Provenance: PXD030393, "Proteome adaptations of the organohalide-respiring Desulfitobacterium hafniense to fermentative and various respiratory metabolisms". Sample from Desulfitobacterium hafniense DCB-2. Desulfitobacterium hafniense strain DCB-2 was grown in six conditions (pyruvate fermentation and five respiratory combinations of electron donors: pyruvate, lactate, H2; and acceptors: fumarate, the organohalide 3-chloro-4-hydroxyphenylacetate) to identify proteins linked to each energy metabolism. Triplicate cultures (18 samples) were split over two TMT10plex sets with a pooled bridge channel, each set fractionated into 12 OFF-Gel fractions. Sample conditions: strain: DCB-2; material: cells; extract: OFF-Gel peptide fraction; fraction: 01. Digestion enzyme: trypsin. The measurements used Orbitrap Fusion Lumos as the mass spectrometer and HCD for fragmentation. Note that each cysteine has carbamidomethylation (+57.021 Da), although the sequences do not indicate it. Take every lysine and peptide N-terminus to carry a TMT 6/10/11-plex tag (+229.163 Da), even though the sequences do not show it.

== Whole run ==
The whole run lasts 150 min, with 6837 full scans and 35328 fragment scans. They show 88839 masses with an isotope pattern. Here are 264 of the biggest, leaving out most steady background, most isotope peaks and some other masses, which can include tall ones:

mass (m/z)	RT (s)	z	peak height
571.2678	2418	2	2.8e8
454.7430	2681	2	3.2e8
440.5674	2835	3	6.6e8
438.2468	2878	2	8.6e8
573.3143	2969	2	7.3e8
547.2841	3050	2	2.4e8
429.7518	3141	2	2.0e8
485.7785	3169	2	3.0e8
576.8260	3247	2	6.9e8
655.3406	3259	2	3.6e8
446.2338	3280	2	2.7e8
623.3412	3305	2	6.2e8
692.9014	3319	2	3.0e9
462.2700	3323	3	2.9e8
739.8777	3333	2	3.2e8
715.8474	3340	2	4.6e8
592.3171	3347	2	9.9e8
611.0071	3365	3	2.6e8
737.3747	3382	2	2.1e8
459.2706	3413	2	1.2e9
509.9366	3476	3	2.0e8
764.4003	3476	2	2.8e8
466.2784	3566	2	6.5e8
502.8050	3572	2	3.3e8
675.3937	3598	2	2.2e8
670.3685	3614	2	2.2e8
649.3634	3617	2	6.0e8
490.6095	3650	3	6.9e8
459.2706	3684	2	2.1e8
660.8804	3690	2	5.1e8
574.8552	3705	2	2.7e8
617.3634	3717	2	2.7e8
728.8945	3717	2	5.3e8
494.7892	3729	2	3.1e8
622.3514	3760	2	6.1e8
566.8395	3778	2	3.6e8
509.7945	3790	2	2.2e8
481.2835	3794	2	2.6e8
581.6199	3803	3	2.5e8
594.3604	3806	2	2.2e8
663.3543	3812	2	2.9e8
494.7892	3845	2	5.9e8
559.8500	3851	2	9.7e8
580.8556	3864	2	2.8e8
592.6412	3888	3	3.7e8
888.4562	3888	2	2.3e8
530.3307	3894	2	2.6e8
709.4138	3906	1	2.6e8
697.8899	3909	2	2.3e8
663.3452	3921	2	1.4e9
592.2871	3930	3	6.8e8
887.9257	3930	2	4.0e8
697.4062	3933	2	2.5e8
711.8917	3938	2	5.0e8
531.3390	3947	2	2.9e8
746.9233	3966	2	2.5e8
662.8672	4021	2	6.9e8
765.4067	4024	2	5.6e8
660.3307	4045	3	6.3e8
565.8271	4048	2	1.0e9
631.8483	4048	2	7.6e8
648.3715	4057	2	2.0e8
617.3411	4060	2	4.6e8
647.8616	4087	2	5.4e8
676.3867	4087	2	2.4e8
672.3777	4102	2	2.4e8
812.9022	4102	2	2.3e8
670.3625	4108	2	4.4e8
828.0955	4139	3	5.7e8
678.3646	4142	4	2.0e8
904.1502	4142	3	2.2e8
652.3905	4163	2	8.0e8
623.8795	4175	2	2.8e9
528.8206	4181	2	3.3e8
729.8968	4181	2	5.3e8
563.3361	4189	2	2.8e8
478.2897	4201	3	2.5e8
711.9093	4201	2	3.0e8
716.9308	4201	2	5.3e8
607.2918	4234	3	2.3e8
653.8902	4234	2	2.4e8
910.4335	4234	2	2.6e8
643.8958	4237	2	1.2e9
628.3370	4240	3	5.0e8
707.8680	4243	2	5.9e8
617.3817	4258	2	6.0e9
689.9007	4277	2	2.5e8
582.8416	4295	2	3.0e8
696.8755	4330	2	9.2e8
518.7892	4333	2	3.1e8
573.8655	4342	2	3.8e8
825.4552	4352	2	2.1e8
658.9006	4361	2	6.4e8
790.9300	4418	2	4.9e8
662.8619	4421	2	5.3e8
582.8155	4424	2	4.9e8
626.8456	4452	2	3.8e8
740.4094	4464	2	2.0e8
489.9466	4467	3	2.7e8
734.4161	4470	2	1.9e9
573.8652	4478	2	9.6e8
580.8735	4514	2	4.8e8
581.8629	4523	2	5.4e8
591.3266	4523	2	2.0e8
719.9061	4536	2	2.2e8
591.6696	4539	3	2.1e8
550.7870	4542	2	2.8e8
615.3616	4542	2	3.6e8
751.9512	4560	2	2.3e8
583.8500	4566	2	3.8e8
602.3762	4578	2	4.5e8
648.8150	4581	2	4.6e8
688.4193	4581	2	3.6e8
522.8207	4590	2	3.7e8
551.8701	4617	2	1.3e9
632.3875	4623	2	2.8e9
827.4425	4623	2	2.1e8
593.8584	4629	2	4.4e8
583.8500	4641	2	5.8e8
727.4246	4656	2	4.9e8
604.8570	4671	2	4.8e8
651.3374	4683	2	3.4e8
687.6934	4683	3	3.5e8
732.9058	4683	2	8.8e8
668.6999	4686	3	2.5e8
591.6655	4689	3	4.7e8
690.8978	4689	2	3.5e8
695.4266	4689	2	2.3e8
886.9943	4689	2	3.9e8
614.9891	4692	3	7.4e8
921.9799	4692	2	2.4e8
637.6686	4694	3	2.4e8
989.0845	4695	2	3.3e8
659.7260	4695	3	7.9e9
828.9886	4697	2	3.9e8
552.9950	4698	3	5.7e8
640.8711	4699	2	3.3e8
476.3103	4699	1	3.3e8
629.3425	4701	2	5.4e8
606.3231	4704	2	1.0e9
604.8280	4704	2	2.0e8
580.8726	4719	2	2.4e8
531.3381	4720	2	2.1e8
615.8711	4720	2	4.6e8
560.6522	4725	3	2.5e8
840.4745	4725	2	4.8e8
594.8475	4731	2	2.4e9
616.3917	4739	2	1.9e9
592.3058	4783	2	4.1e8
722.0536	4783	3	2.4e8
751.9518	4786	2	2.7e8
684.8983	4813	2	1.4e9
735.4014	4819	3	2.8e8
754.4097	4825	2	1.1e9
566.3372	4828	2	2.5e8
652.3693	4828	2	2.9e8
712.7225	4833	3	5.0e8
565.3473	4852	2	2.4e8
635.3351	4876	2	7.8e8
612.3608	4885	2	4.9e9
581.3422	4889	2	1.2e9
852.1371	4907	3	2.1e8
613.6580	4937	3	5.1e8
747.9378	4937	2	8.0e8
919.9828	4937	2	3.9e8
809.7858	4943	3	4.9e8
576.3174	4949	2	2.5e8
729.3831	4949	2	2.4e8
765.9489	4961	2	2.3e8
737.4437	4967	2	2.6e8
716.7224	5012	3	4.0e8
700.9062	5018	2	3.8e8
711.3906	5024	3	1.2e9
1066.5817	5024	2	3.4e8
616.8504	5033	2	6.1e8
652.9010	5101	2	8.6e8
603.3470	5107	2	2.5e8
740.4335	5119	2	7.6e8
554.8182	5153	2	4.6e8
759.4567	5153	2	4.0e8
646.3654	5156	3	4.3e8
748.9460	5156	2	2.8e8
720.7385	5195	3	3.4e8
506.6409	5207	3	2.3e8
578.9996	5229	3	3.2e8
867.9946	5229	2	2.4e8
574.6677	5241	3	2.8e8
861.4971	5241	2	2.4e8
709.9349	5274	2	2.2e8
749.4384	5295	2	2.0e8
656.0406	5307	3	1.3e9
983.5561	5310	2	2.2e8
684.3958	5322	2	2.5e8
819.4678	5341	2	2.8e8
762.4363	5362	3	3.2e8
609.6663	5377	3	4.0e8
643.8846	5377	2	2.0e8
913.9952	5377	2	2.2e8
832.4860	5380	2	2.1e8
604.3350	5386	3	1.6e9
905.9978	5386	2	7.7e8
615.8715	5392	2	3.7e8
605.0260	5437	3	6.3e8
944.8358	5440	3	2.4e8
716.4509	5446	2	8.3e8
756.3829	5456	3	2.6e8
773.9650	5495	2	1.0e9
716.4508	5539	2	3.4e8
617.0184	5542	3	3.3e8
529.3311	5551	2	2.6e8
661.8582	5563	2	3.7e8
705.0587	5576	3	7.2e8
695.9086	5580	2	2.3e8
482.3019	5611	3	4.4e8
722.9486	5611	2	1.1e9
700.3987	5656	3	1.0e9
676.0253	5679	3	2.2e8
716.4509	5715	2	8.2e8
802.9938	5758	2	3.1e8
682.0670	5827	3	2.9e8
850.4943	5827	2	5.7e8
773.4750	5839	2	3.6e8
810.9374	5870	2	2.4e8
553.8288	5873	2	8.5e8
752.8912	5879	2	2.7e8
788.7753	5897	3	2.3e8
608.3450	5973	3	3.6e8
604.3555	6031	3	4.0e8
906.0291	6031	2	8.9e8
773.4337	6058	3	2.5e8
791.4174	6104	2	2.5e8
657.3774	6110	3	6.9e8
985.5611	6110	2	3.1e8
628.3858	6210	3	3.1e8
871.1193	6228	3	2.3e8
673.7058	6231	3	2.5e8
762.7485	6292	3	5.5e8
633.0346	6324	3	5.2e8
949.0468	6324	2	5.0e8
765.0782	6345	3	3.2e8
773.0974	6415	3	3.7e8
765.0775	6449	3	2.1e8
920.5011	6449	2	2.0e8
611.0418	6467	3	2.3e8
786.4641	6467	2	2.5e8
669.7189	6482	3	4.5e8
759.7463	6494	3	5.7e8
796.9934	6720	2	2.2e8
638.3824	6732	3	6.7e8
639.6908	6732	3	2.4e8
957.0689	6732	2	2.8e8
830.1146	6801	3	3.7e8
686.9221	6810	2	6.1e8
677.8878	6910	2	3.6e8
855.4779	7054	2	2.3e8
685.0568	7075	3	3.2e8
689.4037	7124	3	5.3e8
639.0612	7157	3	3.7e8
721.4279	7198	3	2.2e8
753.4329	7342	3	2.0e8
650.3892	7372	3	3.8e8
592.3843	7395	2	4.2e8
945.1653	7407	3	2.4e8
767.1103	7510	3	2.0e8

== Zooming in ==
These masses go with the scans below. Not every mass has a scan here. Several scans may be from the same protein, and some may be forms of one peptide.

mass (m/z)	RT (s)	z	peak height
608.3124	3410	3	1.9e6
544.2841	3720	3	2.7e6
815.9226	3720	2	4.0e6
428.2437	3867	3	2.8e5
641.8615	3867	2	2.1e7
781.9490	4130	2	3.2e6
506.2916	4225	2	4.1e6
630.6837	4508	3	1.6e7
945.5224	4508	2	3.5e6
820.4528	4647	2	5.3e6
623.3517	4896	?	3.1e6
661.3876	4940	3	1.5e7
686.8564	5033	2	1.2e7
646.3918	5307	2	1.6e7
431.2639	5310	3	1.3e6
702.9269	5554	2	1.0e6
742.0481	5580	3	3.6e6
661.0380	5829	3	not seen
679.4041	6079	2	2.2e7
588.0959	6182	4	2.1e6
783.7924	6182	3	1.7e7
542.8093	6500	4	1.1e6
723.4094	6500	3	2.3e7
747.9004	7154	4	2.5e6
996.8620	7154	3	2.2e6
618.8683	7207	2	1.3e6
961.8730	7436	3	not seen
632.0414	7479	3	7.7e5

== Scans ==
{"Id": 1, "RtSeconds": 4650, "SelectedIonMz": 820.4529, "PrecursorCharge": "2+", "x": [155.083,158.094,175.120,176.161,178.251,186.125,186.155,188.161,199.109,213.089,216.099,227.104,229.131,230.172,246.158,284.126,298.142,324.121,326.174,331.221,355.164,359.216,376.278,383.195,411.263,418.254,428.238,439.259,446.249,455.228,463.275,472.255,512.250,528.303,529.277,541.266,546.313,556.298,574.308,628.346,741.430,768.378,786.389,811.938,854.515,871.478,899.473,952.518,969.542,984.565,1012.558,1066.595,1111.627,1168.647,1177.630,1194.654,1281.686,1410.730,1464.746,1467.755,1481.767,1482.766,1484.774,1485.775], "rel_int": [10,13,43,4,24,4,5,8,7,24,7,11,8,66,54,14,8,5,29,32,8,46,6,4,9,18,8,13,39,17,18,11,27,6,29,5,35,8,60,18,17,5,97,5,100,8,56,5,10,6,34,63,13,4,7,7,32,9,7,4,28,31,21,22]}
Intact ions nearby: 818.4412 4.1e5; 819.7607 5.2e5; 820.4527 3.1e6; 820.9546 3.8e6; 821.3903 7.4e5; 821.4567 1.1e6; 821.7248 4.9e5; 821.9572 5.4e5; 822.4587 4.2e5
Matched peaks:
ion	m/z
y1	175.12
y2	246.16
y4	472.26
y5	529.28
y6	628.35
y7	741.43
y8	854.52
y9	969.54
y10	1066.60
y11	1194.65
y12	1281.69
b1	359.22
b2	446.25
b3	574.31
b5	786.39
b6	899.47
b7	1012.56
b8	1111.63
b9	1168.65
y1-NH3	158.09
y2-NH3	229.13
y4-NH3	455.23
y5-NH3	512.25
y9-NH3	952.52
y11-NH3	1177.63
b2-H2O	428.24
b3-H2O	556.30
b5-H2O	768.38
a1	331.22
a2	418.25
a3	546.31
a6	871.48
a7	984.57
precursor-NH3^2	811.94
int(GP)	155.08
int(PE-CO)	199.11
int(PD)	213.09
int(SQ)	216.10
int(PE)	227.10
int(GPE)	284.13
int(PEA)	298.14
int(PDL)	326.17
int(GPEA)	355.16
int(VGPE)	383.20
int(PDLI)	439.26
cleaved tag	230.17
Candidates: {"ESQPDLIVGPEAR": "99%"}

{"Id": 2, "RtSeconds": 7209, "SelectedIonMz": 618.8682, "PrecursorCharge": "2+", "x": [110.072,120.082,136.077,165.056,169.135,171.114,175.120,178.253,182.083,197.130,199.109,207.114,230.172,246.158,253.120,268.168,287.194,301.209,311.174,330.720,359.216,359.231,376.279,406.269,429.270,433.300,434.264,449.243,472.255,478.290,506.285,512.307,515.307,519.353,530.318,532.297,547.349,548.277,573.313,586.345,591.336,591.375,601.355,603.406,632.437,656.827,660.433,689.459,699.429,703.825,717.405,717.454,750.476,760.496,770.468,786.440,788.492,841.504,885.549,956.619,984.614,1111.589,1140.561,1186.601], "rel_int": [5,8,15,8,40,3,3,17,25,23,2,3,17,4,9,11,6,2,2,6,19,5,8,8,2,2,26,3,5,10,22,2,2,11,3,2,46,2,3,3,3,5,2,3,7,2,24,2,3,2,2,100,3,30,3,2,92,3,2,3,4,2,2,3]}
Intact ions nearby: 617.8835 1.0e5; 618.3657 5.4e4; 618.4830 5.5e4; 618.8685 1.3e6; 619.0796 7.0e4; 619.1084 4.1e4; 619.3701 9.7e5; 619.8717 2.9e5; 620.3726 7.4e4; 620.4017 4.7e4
Matched peaks:
ion	m/z
y1	182.08
y2	253.12
y4	449.24
b1	287.19
b2	434.26
b3	547.35
b4	660.43
b5	717.45
b6	788.49
b7	885.55
b8	984.61
a2	406.27
a3	519.35
a4	632.44
a5	689.46
a6	760.50
a8	956.62
int(PV-CO)	169.14
int(LG)	171.11
int(PV)	197.13
int(APV)	268.17
Imm-F	120.08
Imm-Y	136.08
cleaved tag	230.17
Candidates: {"GFLLGAPVAY": "99%"}

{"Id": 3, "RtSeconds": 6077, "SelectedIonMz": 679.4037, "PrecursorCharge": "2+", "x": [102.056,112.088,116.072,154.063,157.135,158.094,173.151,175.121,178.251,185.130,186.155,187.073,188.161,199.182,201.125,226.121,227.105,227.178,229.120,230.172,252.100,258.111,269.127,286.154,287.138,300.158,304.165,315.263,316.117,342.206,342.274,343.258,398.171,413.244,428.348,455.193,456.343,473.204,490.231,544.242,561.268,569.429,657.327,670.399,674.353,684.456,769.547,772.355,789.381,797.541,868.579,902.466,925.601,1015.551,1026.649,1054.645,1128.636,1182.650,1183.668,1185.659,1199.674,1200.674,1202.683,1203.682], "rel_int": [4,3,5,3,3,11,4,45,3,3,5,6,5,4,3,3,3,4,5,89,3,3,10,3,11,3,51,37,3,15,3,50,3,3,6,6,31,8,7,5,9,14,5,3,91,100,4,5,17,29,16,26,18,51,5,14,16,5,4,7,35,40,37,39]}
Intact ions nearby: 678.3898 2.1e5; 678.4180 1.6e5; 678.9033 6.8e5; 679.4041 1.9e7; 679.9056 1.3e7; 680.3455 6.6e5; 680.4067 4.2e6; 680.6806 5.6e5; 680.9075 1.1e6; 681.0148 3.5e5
Matched peaks:
ion	m/z
y1	175.12
y2	304.17
y4	490.23
y5	561.27
y6	674.35
y7	789.38
y8	902.47
y9	1015.55
b1	343.26
b2	456.34
b3	569.43
b4	684.46
b5	797.54
b6	868.58
b7	925.60
b8	1054.65
y1-NH3	158.09
y2-H2O	286.15
y2-NH3	287.14
y4-NH3	473.20
y5-NH3	544.24
y6-NH3	657.33
y7-NH3	772.36
a1	315.26
a2	428.35
a5	769.55
a8	1026.65
precursor-H2O^2	670.40
int(LA-CO)	157.14
int(LA)	185.13
int(GE)	187.07
int(IL-CO)	199.18
int(LD-CO)	201.13
int(IL)	227.18
int(LD)	229.12
int(AGE)	258.11
int(DLA)	300.16
int(GEE)	316.12
int(ILD)	342.21
int(LDLA)	413.24
Imm-E	102.06
Imm-R-NH3	112.09
cleaved tag	230.17
Candidates: {"IILDLAGEER": "99%"}

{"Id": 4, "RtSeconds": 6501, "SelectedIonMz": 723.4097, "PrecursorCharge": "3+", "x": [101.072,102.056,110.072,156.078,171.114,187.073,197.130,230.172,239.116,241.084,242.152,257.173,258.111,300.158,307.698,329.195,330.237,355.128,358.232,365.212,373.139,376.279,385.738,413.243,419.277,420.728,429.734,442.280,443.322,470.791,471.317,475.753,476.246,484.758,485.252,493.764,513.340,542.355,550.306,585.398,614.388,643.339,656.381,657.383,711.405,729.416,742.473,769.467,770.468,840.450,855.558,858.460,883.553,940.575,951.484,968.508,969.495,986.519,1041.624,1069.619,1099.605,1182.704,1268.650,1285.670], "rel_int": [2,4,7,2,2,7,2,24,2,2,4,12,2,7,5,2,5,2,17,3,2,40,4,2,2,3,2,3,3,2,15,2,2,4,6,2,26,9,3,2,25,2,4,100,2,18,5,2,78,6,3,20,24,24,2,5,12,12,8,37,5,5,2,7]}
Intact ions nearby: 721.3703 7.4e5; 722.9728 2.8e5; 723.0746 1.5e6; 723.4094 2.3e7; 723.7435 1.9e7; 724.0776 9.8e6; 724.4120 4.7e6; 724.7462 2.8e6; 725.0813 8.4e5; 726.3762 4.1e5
Matched peaks:
ion	m/z
y1	376.28
y2	513.34
y2^2	257.17
y3	614.39
y3^2	307.70
y4	729.42
y4^2	365.21
y5	858.46
y5^2	429.73
y6	986.52
y6^2	493.76
y7	1099.61
y7^2	550.31
y9	1285.67
y9^2	643.34
b1	358.23
b2	471.32
b3	542.36
b4	657.38
b5	770.47
b6	883.55
b7	940.58
b8	1069.62
b9	1182.70
y4-H2O	711.41
y5-H2O	840.45
y5-H2O^2	420.73
y6-H2O	968.51
y6-NH3	969.50
y6-H2O^2	484.76
y6-NH3^2	485.25
y9-NH3	1268.65
a1	330.24
a2	443.32
a5	742.47
a6	855.56
a8	1041.62
int(IG)	171.11
int(AD)	187.07
int(TH)	239.12
int(IQ)	242.15
int(QE)	258.11
int(IAD)	300.16
int(QED-H2O)	355.13
int(QED)	373.14
int(IADL)	413.24
Imm-Q	101.07
Imm-E	102.06
Imm-H	110.07
cleaved tag	230.17
Candidates: {"QIADLIGEIQEDTHK": "99%"}

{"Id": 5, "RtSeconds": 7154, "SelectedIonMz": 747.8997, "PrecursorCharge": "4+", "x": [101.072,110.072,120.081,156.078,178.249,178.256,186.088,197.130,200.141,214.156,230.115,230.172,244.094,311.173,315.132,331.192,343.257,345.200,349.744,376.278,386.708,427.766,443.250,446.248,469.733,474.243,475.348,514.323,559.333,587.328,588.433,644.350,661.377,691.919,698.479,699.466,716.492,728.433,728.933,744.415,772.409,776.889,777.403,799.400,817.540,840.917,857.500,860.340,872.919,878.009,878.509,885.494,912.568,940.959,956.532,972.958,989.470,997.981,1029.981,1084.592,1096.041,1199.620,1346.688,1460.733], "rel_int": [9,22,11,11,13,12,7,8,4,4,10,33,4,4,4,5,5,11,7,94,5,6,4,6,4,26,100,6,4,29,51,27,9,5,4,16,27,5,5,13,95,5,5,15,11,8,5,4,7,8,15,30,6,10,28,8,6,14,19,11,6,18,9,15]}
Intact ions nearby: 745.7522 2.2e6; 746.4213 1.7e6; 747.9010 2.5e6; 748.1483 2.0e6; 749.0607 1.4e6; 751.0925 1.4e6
Matched peaks:
ion	m/z
y1	376.28
y2	475.35
y3	588.43
y4	716.49
y5	817.54
b1	345.20
b2	474.24
b3	587.33
b4	644.35
b5	772.41
b6	885.49
b7	956.53
b8	1084.59
b9	1199.62
b10	1346.69
b11	1460.73
b12^2	799.40
b13^2	872.92
b15^2	972.96
b16^2	1029.98
y4-H2O	698.48
y4-NH3	699.47
y7-NH3^2	514.32
a2	446.25
a3	559.33
a5	744.42
a6	857.50
int(GQ)	186.09
int(TQ)	230.12
int(QD)	244.09
int(AQD)	315.13
Imm-Q	101.07
Imm-H	110.07
Imm-F	120.08
cleaved tag	230.17
Candidates: {"DELGQLAQDFNHM(+15.99)AENLTQLVK": "99%"}

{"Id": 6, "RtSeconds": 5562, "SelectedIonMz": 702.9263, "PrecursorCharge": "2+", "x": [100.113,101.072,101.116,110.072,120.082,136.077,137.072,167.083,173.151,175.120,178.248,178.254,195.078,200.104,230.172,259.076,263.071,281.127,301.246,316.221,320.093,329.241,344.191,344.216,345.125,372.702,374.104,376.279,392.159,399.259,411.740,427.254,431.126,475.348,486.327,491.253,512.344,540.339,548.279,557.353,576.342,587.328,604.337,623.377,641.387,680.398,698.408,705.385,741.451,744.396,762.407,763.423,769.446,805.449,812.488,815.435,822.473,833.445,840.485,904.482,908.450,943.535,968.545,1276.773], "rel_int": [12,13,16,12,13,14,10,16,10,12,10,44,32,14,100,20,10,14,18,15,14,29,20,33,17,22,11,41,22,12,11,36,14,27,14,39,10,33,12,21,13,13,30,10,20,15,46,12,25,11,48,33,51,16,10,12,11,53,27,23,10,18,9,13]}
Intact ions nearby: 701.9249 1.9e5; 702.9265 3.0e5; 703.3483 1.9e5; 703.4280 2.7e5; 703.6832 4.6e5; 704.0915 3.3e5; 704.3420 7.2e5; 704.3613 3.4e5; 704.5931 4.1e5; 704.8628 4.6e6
Matched peaks: nothing assigned
Candidates: no reliable match

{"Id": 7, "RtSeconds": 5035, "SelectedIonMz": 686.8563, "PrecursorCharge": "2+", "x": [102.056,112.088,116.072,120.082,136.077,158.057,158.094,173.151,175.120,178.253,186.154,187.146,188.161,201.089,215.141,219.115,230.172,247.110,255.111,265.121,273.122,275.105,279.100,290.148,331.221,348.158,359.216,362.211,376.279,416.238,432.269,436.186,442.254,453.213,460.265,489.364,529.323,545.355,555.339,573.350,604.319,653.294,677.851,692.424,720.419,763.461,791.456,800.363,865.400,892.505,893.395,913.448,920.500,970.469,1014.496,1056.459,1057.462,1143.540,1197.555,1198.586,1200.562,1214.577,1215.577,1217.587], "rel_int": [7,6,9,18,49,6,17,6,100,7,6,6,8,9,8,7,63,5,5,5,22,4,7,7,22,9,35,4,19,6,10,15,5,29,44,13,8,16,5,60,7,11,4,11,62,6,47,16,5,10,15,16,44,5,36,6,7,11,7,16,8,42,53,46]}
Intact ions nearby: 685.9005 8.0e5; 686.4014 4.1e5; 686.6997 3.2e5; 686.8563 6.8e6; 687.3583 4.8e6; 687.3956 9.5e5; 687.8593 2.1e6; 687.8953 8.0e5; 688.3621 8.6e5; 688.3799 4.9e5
Matched peaks:
ion	m/z
y1	175.12
y2	290.15
y3	453.21
y5	653.29
y6	800.36
y7	913.45
y8	1014.50
b1	359.22
b2	460.27
b3	573.35
b4	720.42
b5	791.46
b6	920.50
b8	1198.59
y1-NH3	158.09
y2-NH3	273.12
y3-NH3	436.19
b2-H2O	442.25
b3-H2O	555.34
a1	331.22
a2	432.27
a3	545.36
a4	692.42
a5	763.46
a6	892.51
precursor-H2O^2	677.85
int(TL-CO)	187.15
int(AE)	201.09
int(TL)	215.14
int(FA)	219.12
int(YD)	279.10
int(FAE)	348.16
int(TLF)	362.21
Imm-E	102.06
Imm-R-NH3	112.09
Imm-F	120.08
Imm-Y	136.08
cleaved tag	230.17
Candidates: {"ETLFAEYDR": "99%"}

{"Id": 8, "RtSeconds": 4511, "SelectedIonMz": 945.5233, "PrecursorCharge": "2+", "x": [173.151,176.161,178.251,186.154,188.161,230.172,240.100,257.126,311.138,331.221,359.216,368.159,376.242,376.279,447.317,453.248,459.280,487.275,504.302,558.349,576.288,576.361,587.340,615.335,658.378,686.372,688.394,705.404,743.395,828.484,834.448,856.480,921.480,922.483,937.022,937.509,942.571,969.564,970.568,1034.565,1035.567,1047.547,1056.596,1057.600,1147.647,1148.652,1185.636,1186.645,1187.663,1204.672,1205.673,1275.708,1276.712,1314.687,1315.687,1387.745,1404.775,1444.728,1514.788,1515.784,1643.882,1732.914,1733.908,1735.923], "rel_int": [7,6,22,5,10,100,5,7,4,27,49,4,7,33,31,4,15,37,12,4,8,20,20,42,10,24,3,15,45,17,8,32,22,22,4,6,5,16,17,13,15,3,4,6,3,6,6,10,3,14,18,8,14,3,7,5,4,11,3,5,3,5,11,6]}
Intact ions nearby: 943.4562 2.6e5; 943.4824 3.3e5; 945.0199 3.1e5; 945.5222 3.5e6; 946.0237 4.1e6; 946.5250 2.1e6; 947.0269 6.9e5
Matched peaks:
ion	m/z
y1	376.28
y2	447.32
y3	576.36
y4	705.40
y5	834.45
y6	921.48
y7	1034.57
y8	1147.65
y9	1204.67
y10	1275.71
b1	359.22
b2	487.28
b3	615.34
b4	686.37
b5	743.40
b6	856.48
b7	969.56
b8	1056.60
b9	1185.64
b10	1314.69
y3-H2O	558.35
a1	331.22
a2	459.28
a3	587.34
a4	658.38
a6	828.48
int(QQ)	257.13
cleaved tag	230.17
y6 iso1	922.48
b7 iso1	970.57
y7 iso1	1035.57
y9 iso1	1205.67
Candidates: {"EQQAGLLSEEEAK": "99%"}

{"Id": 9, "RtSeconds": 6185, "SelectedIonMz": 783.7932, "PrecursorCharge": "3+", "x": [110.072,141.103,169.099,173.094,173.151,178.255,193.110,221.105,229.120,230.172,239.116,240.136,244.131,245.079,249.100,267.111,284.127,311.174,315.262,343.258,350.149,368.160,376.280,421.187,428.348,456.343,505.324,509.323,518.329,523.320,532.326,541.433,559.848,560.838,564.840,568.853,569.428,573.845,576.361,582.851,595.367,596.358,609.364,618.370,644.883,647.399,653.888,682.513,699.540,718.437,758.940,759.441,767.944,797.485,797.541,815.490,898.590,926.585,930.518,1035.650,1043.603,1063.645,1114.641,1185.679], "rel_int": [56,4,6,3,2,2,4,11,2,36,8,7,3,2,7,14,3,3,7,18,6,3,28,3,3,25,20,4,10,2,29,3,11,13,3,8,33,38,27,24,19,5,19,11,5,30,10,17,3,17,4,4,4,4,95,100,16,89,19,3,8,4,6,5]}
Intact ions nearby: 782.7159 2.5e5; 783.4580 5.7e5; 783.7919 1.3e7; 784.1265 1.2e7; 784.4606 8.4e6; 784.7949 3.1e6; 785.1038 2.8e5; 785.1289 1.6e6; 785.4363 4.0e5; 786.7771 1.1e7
Matched peaks:
ion	m/z
y1	376.28
y2	505.32
y3	576.36
y4	647.40
y5	718.44
y6	815.49
y7	930.52
y8	1043.60
y9	1114.64
y10	1185.68
b1	343.26
b2	456.34
b3	569.43
b4	682.51
b5	797.54
b6	926.59
b7	1063.65
b7^2	532.33
b8^2	582.85
b9^2	618.37
b10^2	653.89
b12^2	767.94
y6-H2O	797.49
b7-H2O^2	523.32
b8-H2O^2	573.85
b9-H2O^2	609.36
b10-H2O^2	644.88
b12-H2O^2	758.94
a1	315.26
a2	428.35
a3	541.43
a6	898.59
a7	1035.65
int(PA-CO)	141.10
int(PA)	169.10
int(TA)	173.09
int(HT-H2O)	221.11
int(LD)	229.12
int(HT)	239.12
int(PAA)	240.14
int(TAA)	244.13
int(DE)	245.08
int(EH-H2O)	249.10
int(EH)	267.11
int(DPA)	284.13
int(PAAA)	311.17
int(EHT-H2O)	350.15
int(EHT)	368.16
Imm-H	110.07
cleaved tag	230.17
b12-H2O^2 iso1	759.44
Candidates: {"LLLLDEHTAALDPAAAEK": "99%"}

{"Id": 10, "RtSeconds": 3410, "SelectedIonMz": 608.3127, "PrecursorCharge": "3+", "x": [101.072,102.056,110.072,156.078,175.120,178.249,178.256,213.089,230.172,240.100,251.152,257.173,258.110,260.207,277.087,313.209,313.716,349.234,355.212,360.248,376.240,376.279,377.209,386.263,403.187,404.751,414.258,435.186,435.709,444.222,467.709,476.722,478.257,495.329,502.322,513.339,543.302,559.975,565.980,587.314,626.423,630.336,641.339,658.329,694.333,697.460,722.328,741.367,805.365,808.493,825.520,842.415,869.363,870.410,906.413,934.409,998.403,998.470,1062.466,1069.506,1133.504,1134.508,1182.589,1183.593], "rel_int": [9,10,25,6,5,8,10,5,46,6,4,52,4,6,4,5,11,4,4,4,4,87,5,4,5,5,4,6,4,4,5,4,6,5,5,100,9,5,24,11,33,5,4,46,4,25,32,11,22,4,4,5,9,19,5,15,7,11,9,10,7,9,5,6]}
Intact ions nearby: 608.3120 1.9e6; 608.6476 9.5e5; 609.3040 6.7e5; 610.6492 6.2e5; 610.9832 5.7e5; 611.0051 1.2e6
Matched peaks:
ion	m/z
y1	376.28
y2	513.34
y2^2	257.17
y3	626.42
y3^2	313.72
y4	697.46
y4^2	349.23
y5	825.52
b1	377.21
b2	478.26
b4	722.33
b5	869.36
b6	998.40
y2-H2O	495.33
y5-NH3	808.49
y5-NH3^2	404.75
b2-CH4SO	414.26
b3-CH4SO	543.30
b4-CH4SO	658.33
b5-CH4SO	805.37
b6-CH4SO	934.41
b7-CH4SO	1062.47
b8-CH4SO	1133.50
a4	694.33
int(EQ-H2O)	240.10
int(LH)	251.15
int(EQ)	258.11
int(M(+15.99)E)	277.09
Imm-Q	101.07
Imm-E	102.06
Imm-H	110.07
cleaved tag	230.17
b8-CH4SO iso1	1134.51
Candidates: {"M(+15.99)TEDM(+15.99)EQALHK": "99%"}

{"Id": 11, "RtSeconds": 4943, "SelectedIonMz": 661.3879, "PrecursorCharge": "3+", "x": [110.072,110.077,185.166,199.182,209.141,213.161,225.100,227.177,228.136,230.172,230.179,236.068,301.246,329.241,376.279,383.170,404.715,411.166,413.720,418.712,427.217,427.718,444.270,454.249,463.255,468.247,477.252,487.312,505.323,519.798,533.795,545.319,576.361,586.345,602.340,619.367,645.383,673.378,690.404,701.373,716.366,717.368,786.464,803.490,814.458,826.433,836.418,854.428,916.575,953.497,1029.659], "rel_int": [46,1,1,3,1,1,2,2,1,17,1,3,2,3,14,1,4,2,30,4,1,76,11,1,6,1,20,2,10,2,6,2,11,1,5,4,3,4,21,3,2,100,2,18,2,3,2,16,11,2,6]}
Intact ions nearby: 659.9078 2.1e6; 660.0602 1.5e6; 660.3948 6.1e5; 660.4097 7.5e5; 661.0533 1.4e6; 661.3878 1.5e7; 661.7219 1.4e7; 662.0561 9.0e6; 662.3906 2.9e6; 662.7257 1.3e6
Matched peaks:
ion	m/z
y1	376.28
y2	505.32
y3	576.36
y4	690.40
y5	803.49
y6	916.58
y7	1029.66
b1	329.24
b2	444.27
b3	545.32
b4	602.34
b5	717.37
b6	854.43
b6^2	427.72
b7	953.50
b7^2	477.25
b8^2	533.80
y2-H2O	487.31
y4-NH3	673.38
y5-NH3	786.46
b6-H2O	836.42
b6-H2O^2	418.71
b7-H2O^2	468.25
a1	301.25
a6	826.43
int(VI-CO)	185.17
int(II-CO)	199.18
int(VI)	213.16
int(II)	227.18
int(IN)	228.14
int(TGDH)	411.17
Imm-H	110.07
cleaved tag	230.17
Candidates: {"VDTGDHVIIINAEK": "99%"}

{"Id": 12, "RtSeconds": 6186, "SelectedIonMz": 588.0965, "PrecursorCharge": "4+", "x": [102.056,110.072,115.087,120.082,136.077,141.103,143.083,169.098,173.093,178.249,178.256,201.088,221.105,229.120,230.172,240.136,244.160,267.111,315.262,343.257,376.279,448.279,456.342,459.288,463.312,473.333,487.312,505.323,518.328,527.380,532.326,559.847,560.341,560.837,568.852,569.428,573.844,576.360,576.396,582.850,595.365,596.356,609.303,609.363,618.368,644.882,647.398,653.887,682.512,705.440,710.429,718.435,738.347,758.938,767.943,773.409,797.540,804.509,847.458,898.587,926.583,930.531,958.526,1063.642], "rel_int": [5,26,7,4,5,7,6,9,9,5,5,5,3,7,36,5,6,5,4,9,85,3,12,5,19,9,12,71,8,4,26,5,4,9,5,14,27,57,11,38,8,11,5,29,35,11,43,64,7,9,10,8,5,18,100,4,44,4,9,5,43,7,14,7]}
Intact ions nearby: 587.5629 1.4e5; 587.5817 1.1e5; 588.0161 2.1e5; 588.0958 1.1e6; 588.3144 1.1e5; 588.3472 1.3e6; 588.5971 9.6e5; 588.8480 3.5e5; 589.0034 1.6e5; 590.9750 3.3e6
The same neutral mass as scan 9, in a different charge state and at about the same time. Shared peaks include that scan's b9^2, b10^2, b12^2, y1, y2, y3, y4 and y5.
Matched peaks:
ion	m/z
y1	376.28
y2	505.32
y3	576.36
y4	647.40
y5	718.44
b1	343.26
b2	456.34
b3	569.43
b4	682.51
b5	797.54
b6	926.58
b7	1063.64
b7^2	532.33
b8^2	582.85
b9^2	618.37
b10^2	653.89
b11^2	710.43
b12^2	767.94
y2-H2O	487.31
y2-H2O^2	244.16
b8-H2O^2	573.84
b9-H2O^2	609.36
b10-H2O^2	644.88
b12-H2O^2	758.94
a1	315.26
a6	898.59
int(AA-CO)	115.09
int(PA-CO)	141.10
int(AA)	143.08
int(PA)	169.10
int(TA)	173.09
int(AE)	201.09
int(LD)	229.12
int(PAA)	240.14
int(EH)	267.11
Imm-E	102.06
Imm-H	110.07
cleaved tag	230.17
Candidates: {"LLLLDEHTAALDPAAAEK": "99%"}

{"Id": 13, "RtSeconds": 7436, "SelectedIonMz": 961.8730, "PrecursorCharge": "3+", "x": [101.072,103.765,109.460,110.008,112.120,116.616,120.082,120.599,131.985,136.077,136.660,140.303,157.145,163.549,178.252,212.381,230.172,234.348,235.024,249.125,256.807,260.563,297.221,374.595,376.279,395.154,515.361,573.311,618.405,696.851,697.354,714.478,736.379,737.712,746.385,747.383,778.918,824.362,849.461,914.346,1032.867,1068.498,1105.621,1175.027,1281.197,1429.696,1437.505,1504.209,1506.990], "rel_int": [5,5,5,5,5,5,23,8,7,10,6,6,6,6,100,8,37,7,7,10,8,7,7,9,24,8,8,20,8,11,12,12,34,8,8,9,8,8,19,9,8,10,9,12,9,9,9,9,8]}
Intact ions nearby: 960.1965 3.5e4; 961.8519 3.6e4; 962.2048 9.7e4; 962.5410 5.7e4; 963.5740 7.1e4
Matched peaks: nothing assigned
Candidates: no confident match

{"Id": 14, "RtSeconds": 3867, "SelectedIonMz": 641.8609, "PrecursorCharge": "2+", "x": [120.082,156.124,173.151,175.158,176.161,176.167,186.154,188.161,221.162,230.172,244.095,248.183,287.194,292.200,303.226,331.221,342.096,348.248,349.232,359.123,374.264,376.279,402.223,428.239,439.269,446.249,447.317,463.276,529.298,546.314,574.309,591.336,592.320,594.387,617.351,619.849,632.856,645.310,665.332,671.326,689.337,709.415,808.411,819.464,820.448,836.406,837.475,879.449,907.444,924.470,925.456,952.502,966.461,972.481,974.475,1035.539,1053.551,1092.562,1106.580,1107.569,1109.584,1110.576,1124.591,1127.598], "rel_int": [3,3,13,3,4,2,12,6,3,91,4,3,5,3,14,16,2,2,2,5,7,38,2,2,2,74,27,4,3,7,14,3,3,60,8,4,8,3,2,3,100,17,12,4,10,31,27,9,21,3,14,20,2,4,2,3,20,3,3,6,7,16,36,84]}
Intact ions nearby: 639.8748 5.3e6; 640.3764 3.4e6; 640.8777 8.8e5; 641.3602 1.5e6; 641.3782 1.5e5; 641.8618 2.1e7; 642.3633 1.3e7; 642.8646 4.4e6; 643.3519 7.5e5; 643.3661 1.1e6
Matched peaks:
ion	m/z
y1	376.28
y2	447.32
y3	594.39
y4	709.42
y5	837.48
y6	952.50
b1	331.22
b2	446.25
b3	574.31
b4	689.34
b5	836.41
b6	907.44
y5-H2O	819.46
y5-NH3	820.45
b2-H2O	428.24
b4-H2O	671.33
a1	303.23
a3	546.31
a5	808.41
a6	879.45
precursor-H2O^2	632.86
int(DQ)	244.10
int(DQD)	359.12
Imm-F	120.08
cleaved tag	230.17
Candidates: {"TDQDFAK": "99%"}

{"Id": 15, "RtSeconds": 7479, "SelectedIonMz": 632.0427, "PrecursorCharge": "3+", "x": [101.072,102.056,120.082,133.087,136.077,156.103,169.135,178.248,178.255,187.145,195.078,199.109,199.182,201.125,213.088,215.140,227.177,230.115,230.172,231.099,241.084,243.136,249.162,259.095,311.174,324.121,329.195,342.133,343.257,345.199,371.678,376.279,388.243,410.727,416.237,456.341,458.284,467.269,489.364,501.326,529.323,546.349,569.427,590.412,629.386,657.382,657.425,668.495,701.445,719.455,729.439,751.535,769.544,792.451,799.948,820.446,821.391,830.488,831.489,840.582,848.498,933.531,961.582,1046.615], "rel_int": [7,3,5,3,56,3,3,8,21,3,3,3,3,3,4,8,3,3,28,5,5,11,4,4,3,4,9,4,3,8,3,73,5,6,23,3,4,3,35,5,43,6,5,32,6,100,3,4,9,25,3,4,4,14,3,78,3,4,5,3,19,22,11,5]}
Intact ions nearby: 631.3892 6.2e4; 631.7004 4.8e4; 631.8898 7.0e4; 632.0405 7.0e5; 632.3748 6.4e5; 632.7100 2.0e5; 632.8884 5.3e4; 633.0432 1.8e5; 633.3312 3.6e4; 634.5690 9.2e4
Matched peaks:
ion	m/z
y1	376.28
y2	489.36
y3	590.41
y4	719.46
y5	848.50
y6	961.58
b1	345.20
b2	416.24
b3	529.32
b4	657.38
b5	820.45
b6	933.53
b7	1046.62
y4-H2O	701.45
y5-H2O	830.49
a2	388.24
a3	501.33
a4	629.39
a5	792.45
int(TL-CO)	187.15
int(IL-CO)	199.18
int(ET-H2O)	213.09
int(TL)	215.14
int(IL)	227.18
int(ET)	231.10
int(EE-H2O)	241.08
int(LE)	243.14
int(EE)	259.10
Imm-Q	101.07
Imm-E	102.06
Imm-Y	136.08
cleaved tag	230.17
y5-H2O iso1	831.49
Candidates: {"DAIQYILEETLK": "99%"}

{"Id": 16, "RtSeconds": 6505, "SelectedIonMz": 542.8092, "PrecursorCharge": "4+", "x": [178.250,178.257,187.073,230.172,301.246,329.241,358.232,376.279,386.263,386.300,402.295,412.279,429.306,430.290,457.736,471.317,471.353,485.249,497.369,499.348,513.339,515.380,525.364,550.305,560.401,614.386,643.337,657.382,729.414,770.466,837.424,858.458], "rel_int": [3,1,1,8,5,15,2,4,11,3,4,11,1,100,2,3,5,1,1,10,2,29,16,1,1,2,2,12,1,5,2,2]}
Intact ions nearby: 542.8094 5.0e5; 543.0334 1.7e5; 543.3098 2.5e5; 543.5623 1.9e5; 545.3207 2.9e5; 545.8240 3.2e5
Same neutral mass as scan 4, in a different charge state and at about the same time. Shared peaks include scan 4's b5, y1, y2, y3, y4, y5, y7^2 and y9^2.
Matched peaks:
ion	m/z
y1	376.28
y2	513.34
y3	614.39
y4	729.41
y5	858.46
y7^2	550.31
y9^2	643.34
b1	358.23
b2	471.32
b4	657.38
b5	770.47
y6-NH3^2	485.25
cleaved tag	230.17
Candidates: {"QIADLIGEIQEDTHK": "90%"}

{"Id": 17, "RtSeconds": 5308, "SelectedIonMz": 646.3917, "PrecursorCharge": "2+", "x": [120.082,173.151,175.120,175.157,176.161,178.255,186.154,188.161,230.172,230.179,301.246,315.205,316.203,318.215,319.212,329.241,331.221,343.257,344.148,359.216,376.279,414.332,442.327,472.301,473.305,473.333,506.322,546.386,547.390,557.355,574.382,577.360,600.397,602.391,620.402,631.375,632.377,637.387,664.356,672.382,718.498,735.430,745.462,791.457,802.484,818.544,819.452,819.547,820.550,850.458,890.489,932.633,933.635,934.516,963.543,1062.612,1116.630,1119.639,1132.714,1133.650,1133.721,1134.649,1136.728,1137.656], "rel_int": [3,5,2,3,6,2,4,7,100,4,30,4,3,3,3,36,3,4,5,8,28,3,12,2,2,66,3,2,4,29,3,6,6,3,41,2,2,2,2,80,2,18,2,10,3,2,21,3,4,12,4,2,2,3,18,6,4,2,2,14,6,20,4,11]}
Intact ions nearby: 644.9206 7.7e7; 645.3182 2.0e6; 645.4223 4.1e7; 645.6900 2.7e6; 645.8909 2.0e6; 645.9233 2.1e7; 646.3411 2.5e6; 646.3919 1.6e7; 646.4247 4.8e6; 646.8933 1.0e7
Matched peaks:
ion	m/z
y1	376.28
y2	473.33
y3	620.40
y4	735.43
y5	850.46
y6	963.54
b1	329.24
b2	442.33
b3	557.36
b4	672.38
b5	819.45
y3-H2O	602.39
y4-H2O^2	359.22
a1	301.25
a2	414.33
a5	791.46
precursor-H2O^2	637.39
int(IDD)	344.15
Imm-F	120.08
cleaved tag	230.17
Candidates: {"VIDDFPK": "99%"}

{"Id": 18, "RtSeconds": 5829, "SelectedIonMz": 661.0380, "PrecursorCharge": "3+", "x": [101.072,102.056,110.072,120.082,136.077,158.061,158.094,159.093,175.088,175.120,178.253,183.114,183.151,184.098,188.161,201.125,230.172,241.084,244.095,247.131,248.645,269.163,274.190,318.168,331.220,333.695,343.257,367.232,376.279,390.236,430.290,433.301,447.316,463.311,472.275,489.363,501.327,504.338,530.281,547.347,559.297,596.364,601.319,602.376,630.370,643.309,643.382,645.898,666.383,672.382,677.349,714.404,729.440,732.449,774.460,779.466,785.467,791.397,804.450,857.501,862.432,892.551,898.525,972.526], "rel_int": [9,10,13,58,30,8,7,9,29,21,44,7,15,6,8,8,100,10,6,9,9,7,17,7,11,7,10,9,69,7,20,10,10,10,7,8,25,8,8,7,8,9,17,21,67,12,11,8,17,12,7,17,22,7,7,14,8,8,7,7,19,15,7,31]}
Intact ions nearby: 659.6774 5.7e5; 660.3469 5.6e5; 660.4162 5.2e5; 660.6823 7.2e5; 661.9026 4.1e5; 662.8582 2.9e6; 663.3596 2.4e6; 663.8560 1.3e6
Matched peaks:
ion	m/z
y1	376.28
y2	504.34
y4	732.45
b2	472.28
b3	601.32
b4	714.40
Imm-Q	101.07
Imm-E	102.06
Imm-F	120.08
cleaved tag	230.17
Candidates: {"NQEIFQLM(+15.99)DLQK": "99%"}

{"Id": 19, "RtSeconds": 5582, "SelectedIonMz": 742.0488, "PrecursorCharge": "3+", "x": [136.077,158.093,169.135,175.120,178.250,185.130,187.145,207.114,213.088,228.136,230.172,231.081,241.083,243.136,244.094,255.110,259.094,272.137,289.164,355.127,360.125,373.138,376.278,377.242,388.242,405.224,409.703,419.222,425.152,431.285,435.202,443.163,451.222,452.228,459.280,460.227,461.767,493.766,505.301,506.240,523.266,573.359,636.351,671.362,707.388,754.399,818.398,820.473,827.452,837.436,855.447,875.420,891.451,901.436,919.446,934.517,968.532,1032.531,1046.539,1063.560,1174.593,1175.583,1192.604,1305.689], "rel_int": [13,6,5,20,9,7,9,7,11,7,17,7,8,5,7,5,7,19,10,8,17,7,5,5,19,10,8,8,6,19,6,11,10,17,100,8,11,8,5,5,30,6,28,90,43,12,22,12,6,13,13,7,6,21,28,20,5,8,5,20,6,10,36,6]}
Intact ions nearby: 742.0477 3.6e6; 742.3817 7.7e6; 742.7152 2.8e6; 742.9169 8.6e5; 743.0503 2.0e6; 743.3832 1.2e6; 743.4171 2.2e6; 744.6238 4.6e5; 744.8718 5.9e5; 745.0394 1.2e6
Matched peaks:
ion	m/z
y1	175.12
y2	289.16
y3	452.23
y4	523.27
y5	636.35
y6	707.39
y7	820.47
y8	934.52
y9	1063.56
y10	1192.60
y11	1305.69
b2	388.24
b3	459.28
b5	671.36
b6	818.40
b7	919.45
b8	1032.53
y1-NH3	158.09
y2-NH3	272.14
y3-NH3	435.20
y4-NH3	506.24
y9-NH3	1046.54
y10-H2O	1174.59
y10-NH3	1175.58
b6-CH4SO	754.40
b7-CH4SO	855.45
b7-H2O	901.44
b8-CH4SO	968.53
a3	431.29
a7	891.45
int(LA)	185.13
int(PD)	213.09
int(NL)	228.14
int(EE-H2O)	241.08
int(IE)	243.14
int(EN)	244.09
int(EE)	259.09
int(EEN-H2O)	355.13
int(PDM(+15.99))	360.13
int(EEN)	373.14
Imm-Y	136.08
cleaved tag	230.17
Candidates: {"GTAPDM(+15.99)TIEENLALAYNR": "99%"}

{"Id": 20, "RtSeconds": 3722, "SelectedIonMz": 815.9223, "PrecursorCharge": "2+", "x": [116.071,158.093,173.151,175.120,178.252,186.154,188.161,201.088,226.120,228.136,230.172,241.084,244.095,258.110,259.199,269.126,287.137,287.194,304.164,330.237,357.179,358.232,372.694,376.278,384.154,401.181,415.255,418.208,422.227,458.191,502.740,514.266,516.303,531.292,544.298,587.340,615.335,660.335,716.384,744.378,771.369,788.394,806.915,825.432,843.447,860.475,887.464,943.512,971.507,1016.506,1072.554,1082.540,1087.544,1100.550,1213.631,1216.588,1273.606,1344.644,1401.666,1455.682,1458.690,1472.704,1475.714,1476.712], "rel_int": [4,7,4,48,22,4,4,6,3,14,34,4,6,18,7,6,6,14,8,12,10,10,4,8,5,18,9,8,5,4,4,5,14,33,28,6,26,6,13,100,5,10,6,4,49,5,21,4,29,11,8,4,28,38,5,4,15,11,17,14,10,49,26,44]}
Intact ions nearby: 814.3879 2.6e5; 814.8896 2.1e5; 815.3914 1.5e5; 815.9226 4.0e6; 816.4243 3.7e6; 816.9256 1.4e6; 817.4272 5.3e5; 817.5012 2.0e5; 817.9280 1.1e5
Matched peaks:
ion	m/z
y1	175.12
y2	304.16
y3	418.21
y4	531.29
y5	660.34
y6	788.39
y7	887.46
y8	1016.51
y9	1087.54
y10	1216.59
y11	1273.61
y12	1344.64
b1	287.19
b2	358.23
b3	415.26
b4	544.30
b5	615.34
b6	744.38
b7	843.45
b8	971.51
b9	1100.55
b10	1213.63
y1-NH3	158.09
y2-NH3	287.14
y3-NH3	401.18
y4-NH3	514.27
y6-NH3	771.37
b7-H2O	825.43
b9-H2O	1082.54
a1	259.20
a2	330.24
a4	516.30
a5	587.34
a6	716.38
a8	943.51
a9	1072.55
precursor-H2O^2	806.92
int(EA)	201.09
int(VQ)	228.14
int(NE)	244.10
int(QE)	258.11
int(EVQ)	357.18
cleaved tag	230.17
Candidates: {"GAGEAEVQEINER": "99%"}

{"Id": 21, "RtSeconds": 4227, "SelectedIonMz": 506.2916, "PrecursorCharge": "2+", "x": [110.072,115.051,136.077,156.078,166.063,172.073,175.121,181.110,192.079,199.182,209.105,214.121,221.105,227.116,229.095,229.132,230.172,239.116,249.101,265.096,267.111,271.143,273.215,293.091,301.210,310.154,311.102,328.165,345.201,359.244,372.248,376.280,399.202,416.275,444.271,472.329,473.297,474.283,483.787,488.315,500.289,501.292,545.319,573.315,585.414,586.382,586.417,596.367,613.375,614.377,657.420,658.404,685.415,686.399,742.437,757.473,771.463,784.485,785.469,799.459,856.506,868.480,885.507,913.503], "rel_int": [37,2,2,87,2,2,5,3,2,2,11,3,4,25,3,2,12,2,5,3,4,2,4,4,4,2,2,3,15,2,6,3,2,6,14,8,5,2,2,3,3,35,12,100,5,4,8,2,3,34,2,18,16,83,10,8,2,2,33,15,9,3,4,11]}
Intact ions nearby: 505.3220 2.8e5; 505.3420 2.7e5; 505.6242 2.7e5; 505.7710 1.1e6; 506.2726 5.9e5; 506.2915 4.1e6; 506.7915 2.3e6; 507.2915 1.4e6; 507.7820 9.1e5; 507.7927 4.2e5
Matched peaks:
ion	m/z
y1	156.08
y2	227.12
b1	345.20
b2	444.27
b3	573.32
b4	686.40
b5	785.47
b6	856.51
y2-H2O	209.11
a2	416.28
a3	545.32
a4	658.40
a5	757.47
Imm-H	110.07
cleaved tag	230.17
Candidates: {"DVELVAH": "98%"}

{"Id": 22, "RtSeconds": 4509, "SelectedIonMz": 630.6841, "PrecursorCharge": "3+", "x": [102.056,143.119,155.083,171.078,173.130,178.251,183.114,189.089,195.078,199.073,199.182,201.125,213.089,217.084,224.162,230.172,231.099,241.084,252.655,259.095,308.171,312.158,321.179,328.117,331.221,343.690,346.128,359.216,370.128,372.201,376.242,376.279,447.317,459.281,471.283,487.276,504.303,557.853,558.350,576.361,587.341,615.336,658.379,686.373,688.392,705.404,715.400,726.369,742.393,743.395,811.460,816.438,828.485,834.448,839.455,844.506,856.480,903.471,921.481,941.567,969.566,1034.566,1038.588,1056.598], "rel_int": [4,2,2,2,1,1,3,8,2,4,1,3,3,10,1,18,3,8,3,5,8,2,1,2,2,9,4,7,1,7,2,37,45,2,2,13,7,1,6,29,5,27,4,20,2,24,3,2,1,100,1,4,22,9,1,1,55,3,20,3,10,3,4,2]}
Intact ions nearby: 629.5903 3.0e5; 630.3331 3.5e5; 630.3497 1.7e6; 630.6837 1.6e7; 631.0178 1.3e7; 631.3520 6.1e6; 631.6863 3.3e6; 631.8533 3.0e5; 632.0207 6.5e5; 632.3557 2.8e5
Same neutral mass as scan 8, in a different charge state and at about the same time. Shared peaks include scan 8's b8, y1, y2, y3, y4, y5, y6 and y7.
Matched peaks:
ion	m/z
y1	376.28
y2	447.32
y2^2	224.16
y3	576.36
y4	705.40
y5	834.45
y6	921.48
y7	1034.57
b1	359.22
b2	487.28
b3	615.34
b4	686.37
b5	743.40
b6	856.48
b7	969.57
b8	1056.60
y3-H2O	558.35
y5-H2O	816.44
y6-H2O	903.47
b5-NH3	726.37
b6-NH3	839.46
b8-H2O	1038.59
a1	331.22
a2	459.28
a3	587.34
a4	658.38
a5	715.40
a6	828.49
a7	941.57
int(LS-CO)	173.13
int(LS-H2O)	183.11
int(SE-CO)	189.09
int(SE-H2O)	199.07
int(LS)	201.13
int(SE)	217.08
int(EE-CO)	231.10
int(EE-H2O)	241.08
int(EE)	259.10
int(SEE-H2O)	328.12
int(SEE)	346.13
Imm-E	102.06
cleaved tag	230.17
Candidates: {"EQQAGLLSEEEAK": "99%"}

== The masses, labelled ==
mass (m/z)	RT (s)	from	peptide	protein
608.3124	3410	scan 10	M(+15.99)TEDM(+15.99)EQALHK	Methyl-accepting chemotaxis sensory transducer with Cache sensor (B8FY43)
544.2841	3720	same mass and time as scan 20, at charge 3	GAGEAEVQEINER	Phospho-2-dehydro-3-deoxyheptonate aldolase (B8FPI0)
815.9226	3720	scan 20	GAGEAEVQEINER	Phospho-2-dehydro-3-deoxyheptonate aldolase (B8FPI0)
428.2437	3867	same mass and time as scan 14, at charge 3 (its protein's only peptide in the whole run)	TDQDFAK	Nif11 domain-containing protein (B8FZ94) (rests on one peptide)
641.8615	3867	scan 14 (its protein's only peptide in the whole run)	TDQDFAK	Nif11 domain-containing protein (B8FZ94) (rests on one peptide)
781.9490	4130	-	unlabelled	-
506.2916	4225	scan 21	DVELVAH	Phospho-2-dehydro-3-deoxyheptonate aldolase (B8FPI0)
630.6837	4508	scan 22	EQQAGLLSEEEAK	Methyl-accepting chemotaxis sensory transducer with Cache sensor (B8FY43)
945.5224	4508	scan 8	EQQAGLLSEEEAK	Methyl-accepting chemotaxis sensory transducer with Cache sensor (B8FY43)
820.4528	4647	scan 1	ESQPDLIVGPEAR	apt
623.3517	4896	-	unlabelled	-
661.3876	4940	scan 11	VDTGDHVIIINAEK	rplM
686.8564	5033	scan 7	ETLFAEYDR	Methyl-accepting chemotaxis sensory transducer with Cache sensor (B8FY43)
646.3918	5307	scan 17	VIDDFPK	apt
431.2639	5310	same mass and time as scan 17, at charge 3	VIDDFPK	apt
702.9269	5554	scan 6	unlabelled	-
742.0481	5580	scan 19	GTAPDM(+15.99)TIEENLALAYNR	ABC transporter related (B8FR70)
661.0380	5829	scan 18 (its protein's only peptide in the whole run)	NQEIFQLM(+15.99)DLQK	Mg2 transporter protein CorA family protein (B8FQ51) (rests on one peptide)
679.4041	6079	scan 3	IILDLAGEER	ABC transporter related (B8FR70)
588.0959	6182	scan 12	LLLLDEHTAALDPAAAEK	ABC transporter related (B8FR70)
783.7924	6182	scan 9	LLLLDEHTAALDPAAAEK	ABC transporter related (B8FR70)
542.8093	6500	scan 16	QIADLIGEIQEDTHK	Methyl-accepting chemotaxis sensory transducer with Cache sensor (B8FY43)
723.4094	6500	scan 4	QIADLIGEIQEDTHK	Methyl-accepting chemotaxis sensory transducer with Cache sensor (B8FY43)
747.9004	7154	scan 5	DELGQLAQDFNHM(+15.99)AENLTQLVK	Methyl-accepting chemotaxis sensory transducer with Cache sensor (B8FY43)
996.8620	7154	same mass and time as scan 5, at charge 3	DELGQLAQDFNHM(+15.99)AENLTQLVK	Methyl-accepting chemotaxis sensory transducer with Cache sensor (B8FY43)
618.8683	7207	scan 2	GFLLGAPVAY	apt
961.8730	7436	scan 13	unlabelled	-
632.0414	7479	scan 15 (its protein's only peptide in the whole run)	DAIQYILEETLK	Beta-lactamase domain protein (B8FPY0) (rests on one peptide)

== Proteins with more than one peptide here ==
- Scans 1, 2 and 17: 3 peptides of Adenine phosphoribosyltransferase (apt, B8FQU0). These scans cover residues 9-15 and 46-68 of its 170 residues.
- Scans 3, 9, 12 and 19: 3 peptides of ABC transporter related (Dhaf_1945, B8FR70). These scans cover residues 92-109, 169-186 and 227-236 of its 264 residues.
- Scans 4, 5, 7, 8, 10, 16 and 22: 5 peptides of Methyl-accepting chemotaxis sensory transducer with Cache sensor (Dhaf_0079, B8FY43). These scans cover residues 44-52, 71-83, 262-283, 459-473 and 575-585 of its 588 residues.
- Scans 20 and 21: 2 peptides of Phospho-2-dehydro-3-deoxyheptonate aldolase (Dhaf_3394, B8FPI0). These scans cover residues 8-20 and 170-176 of its 342 residues.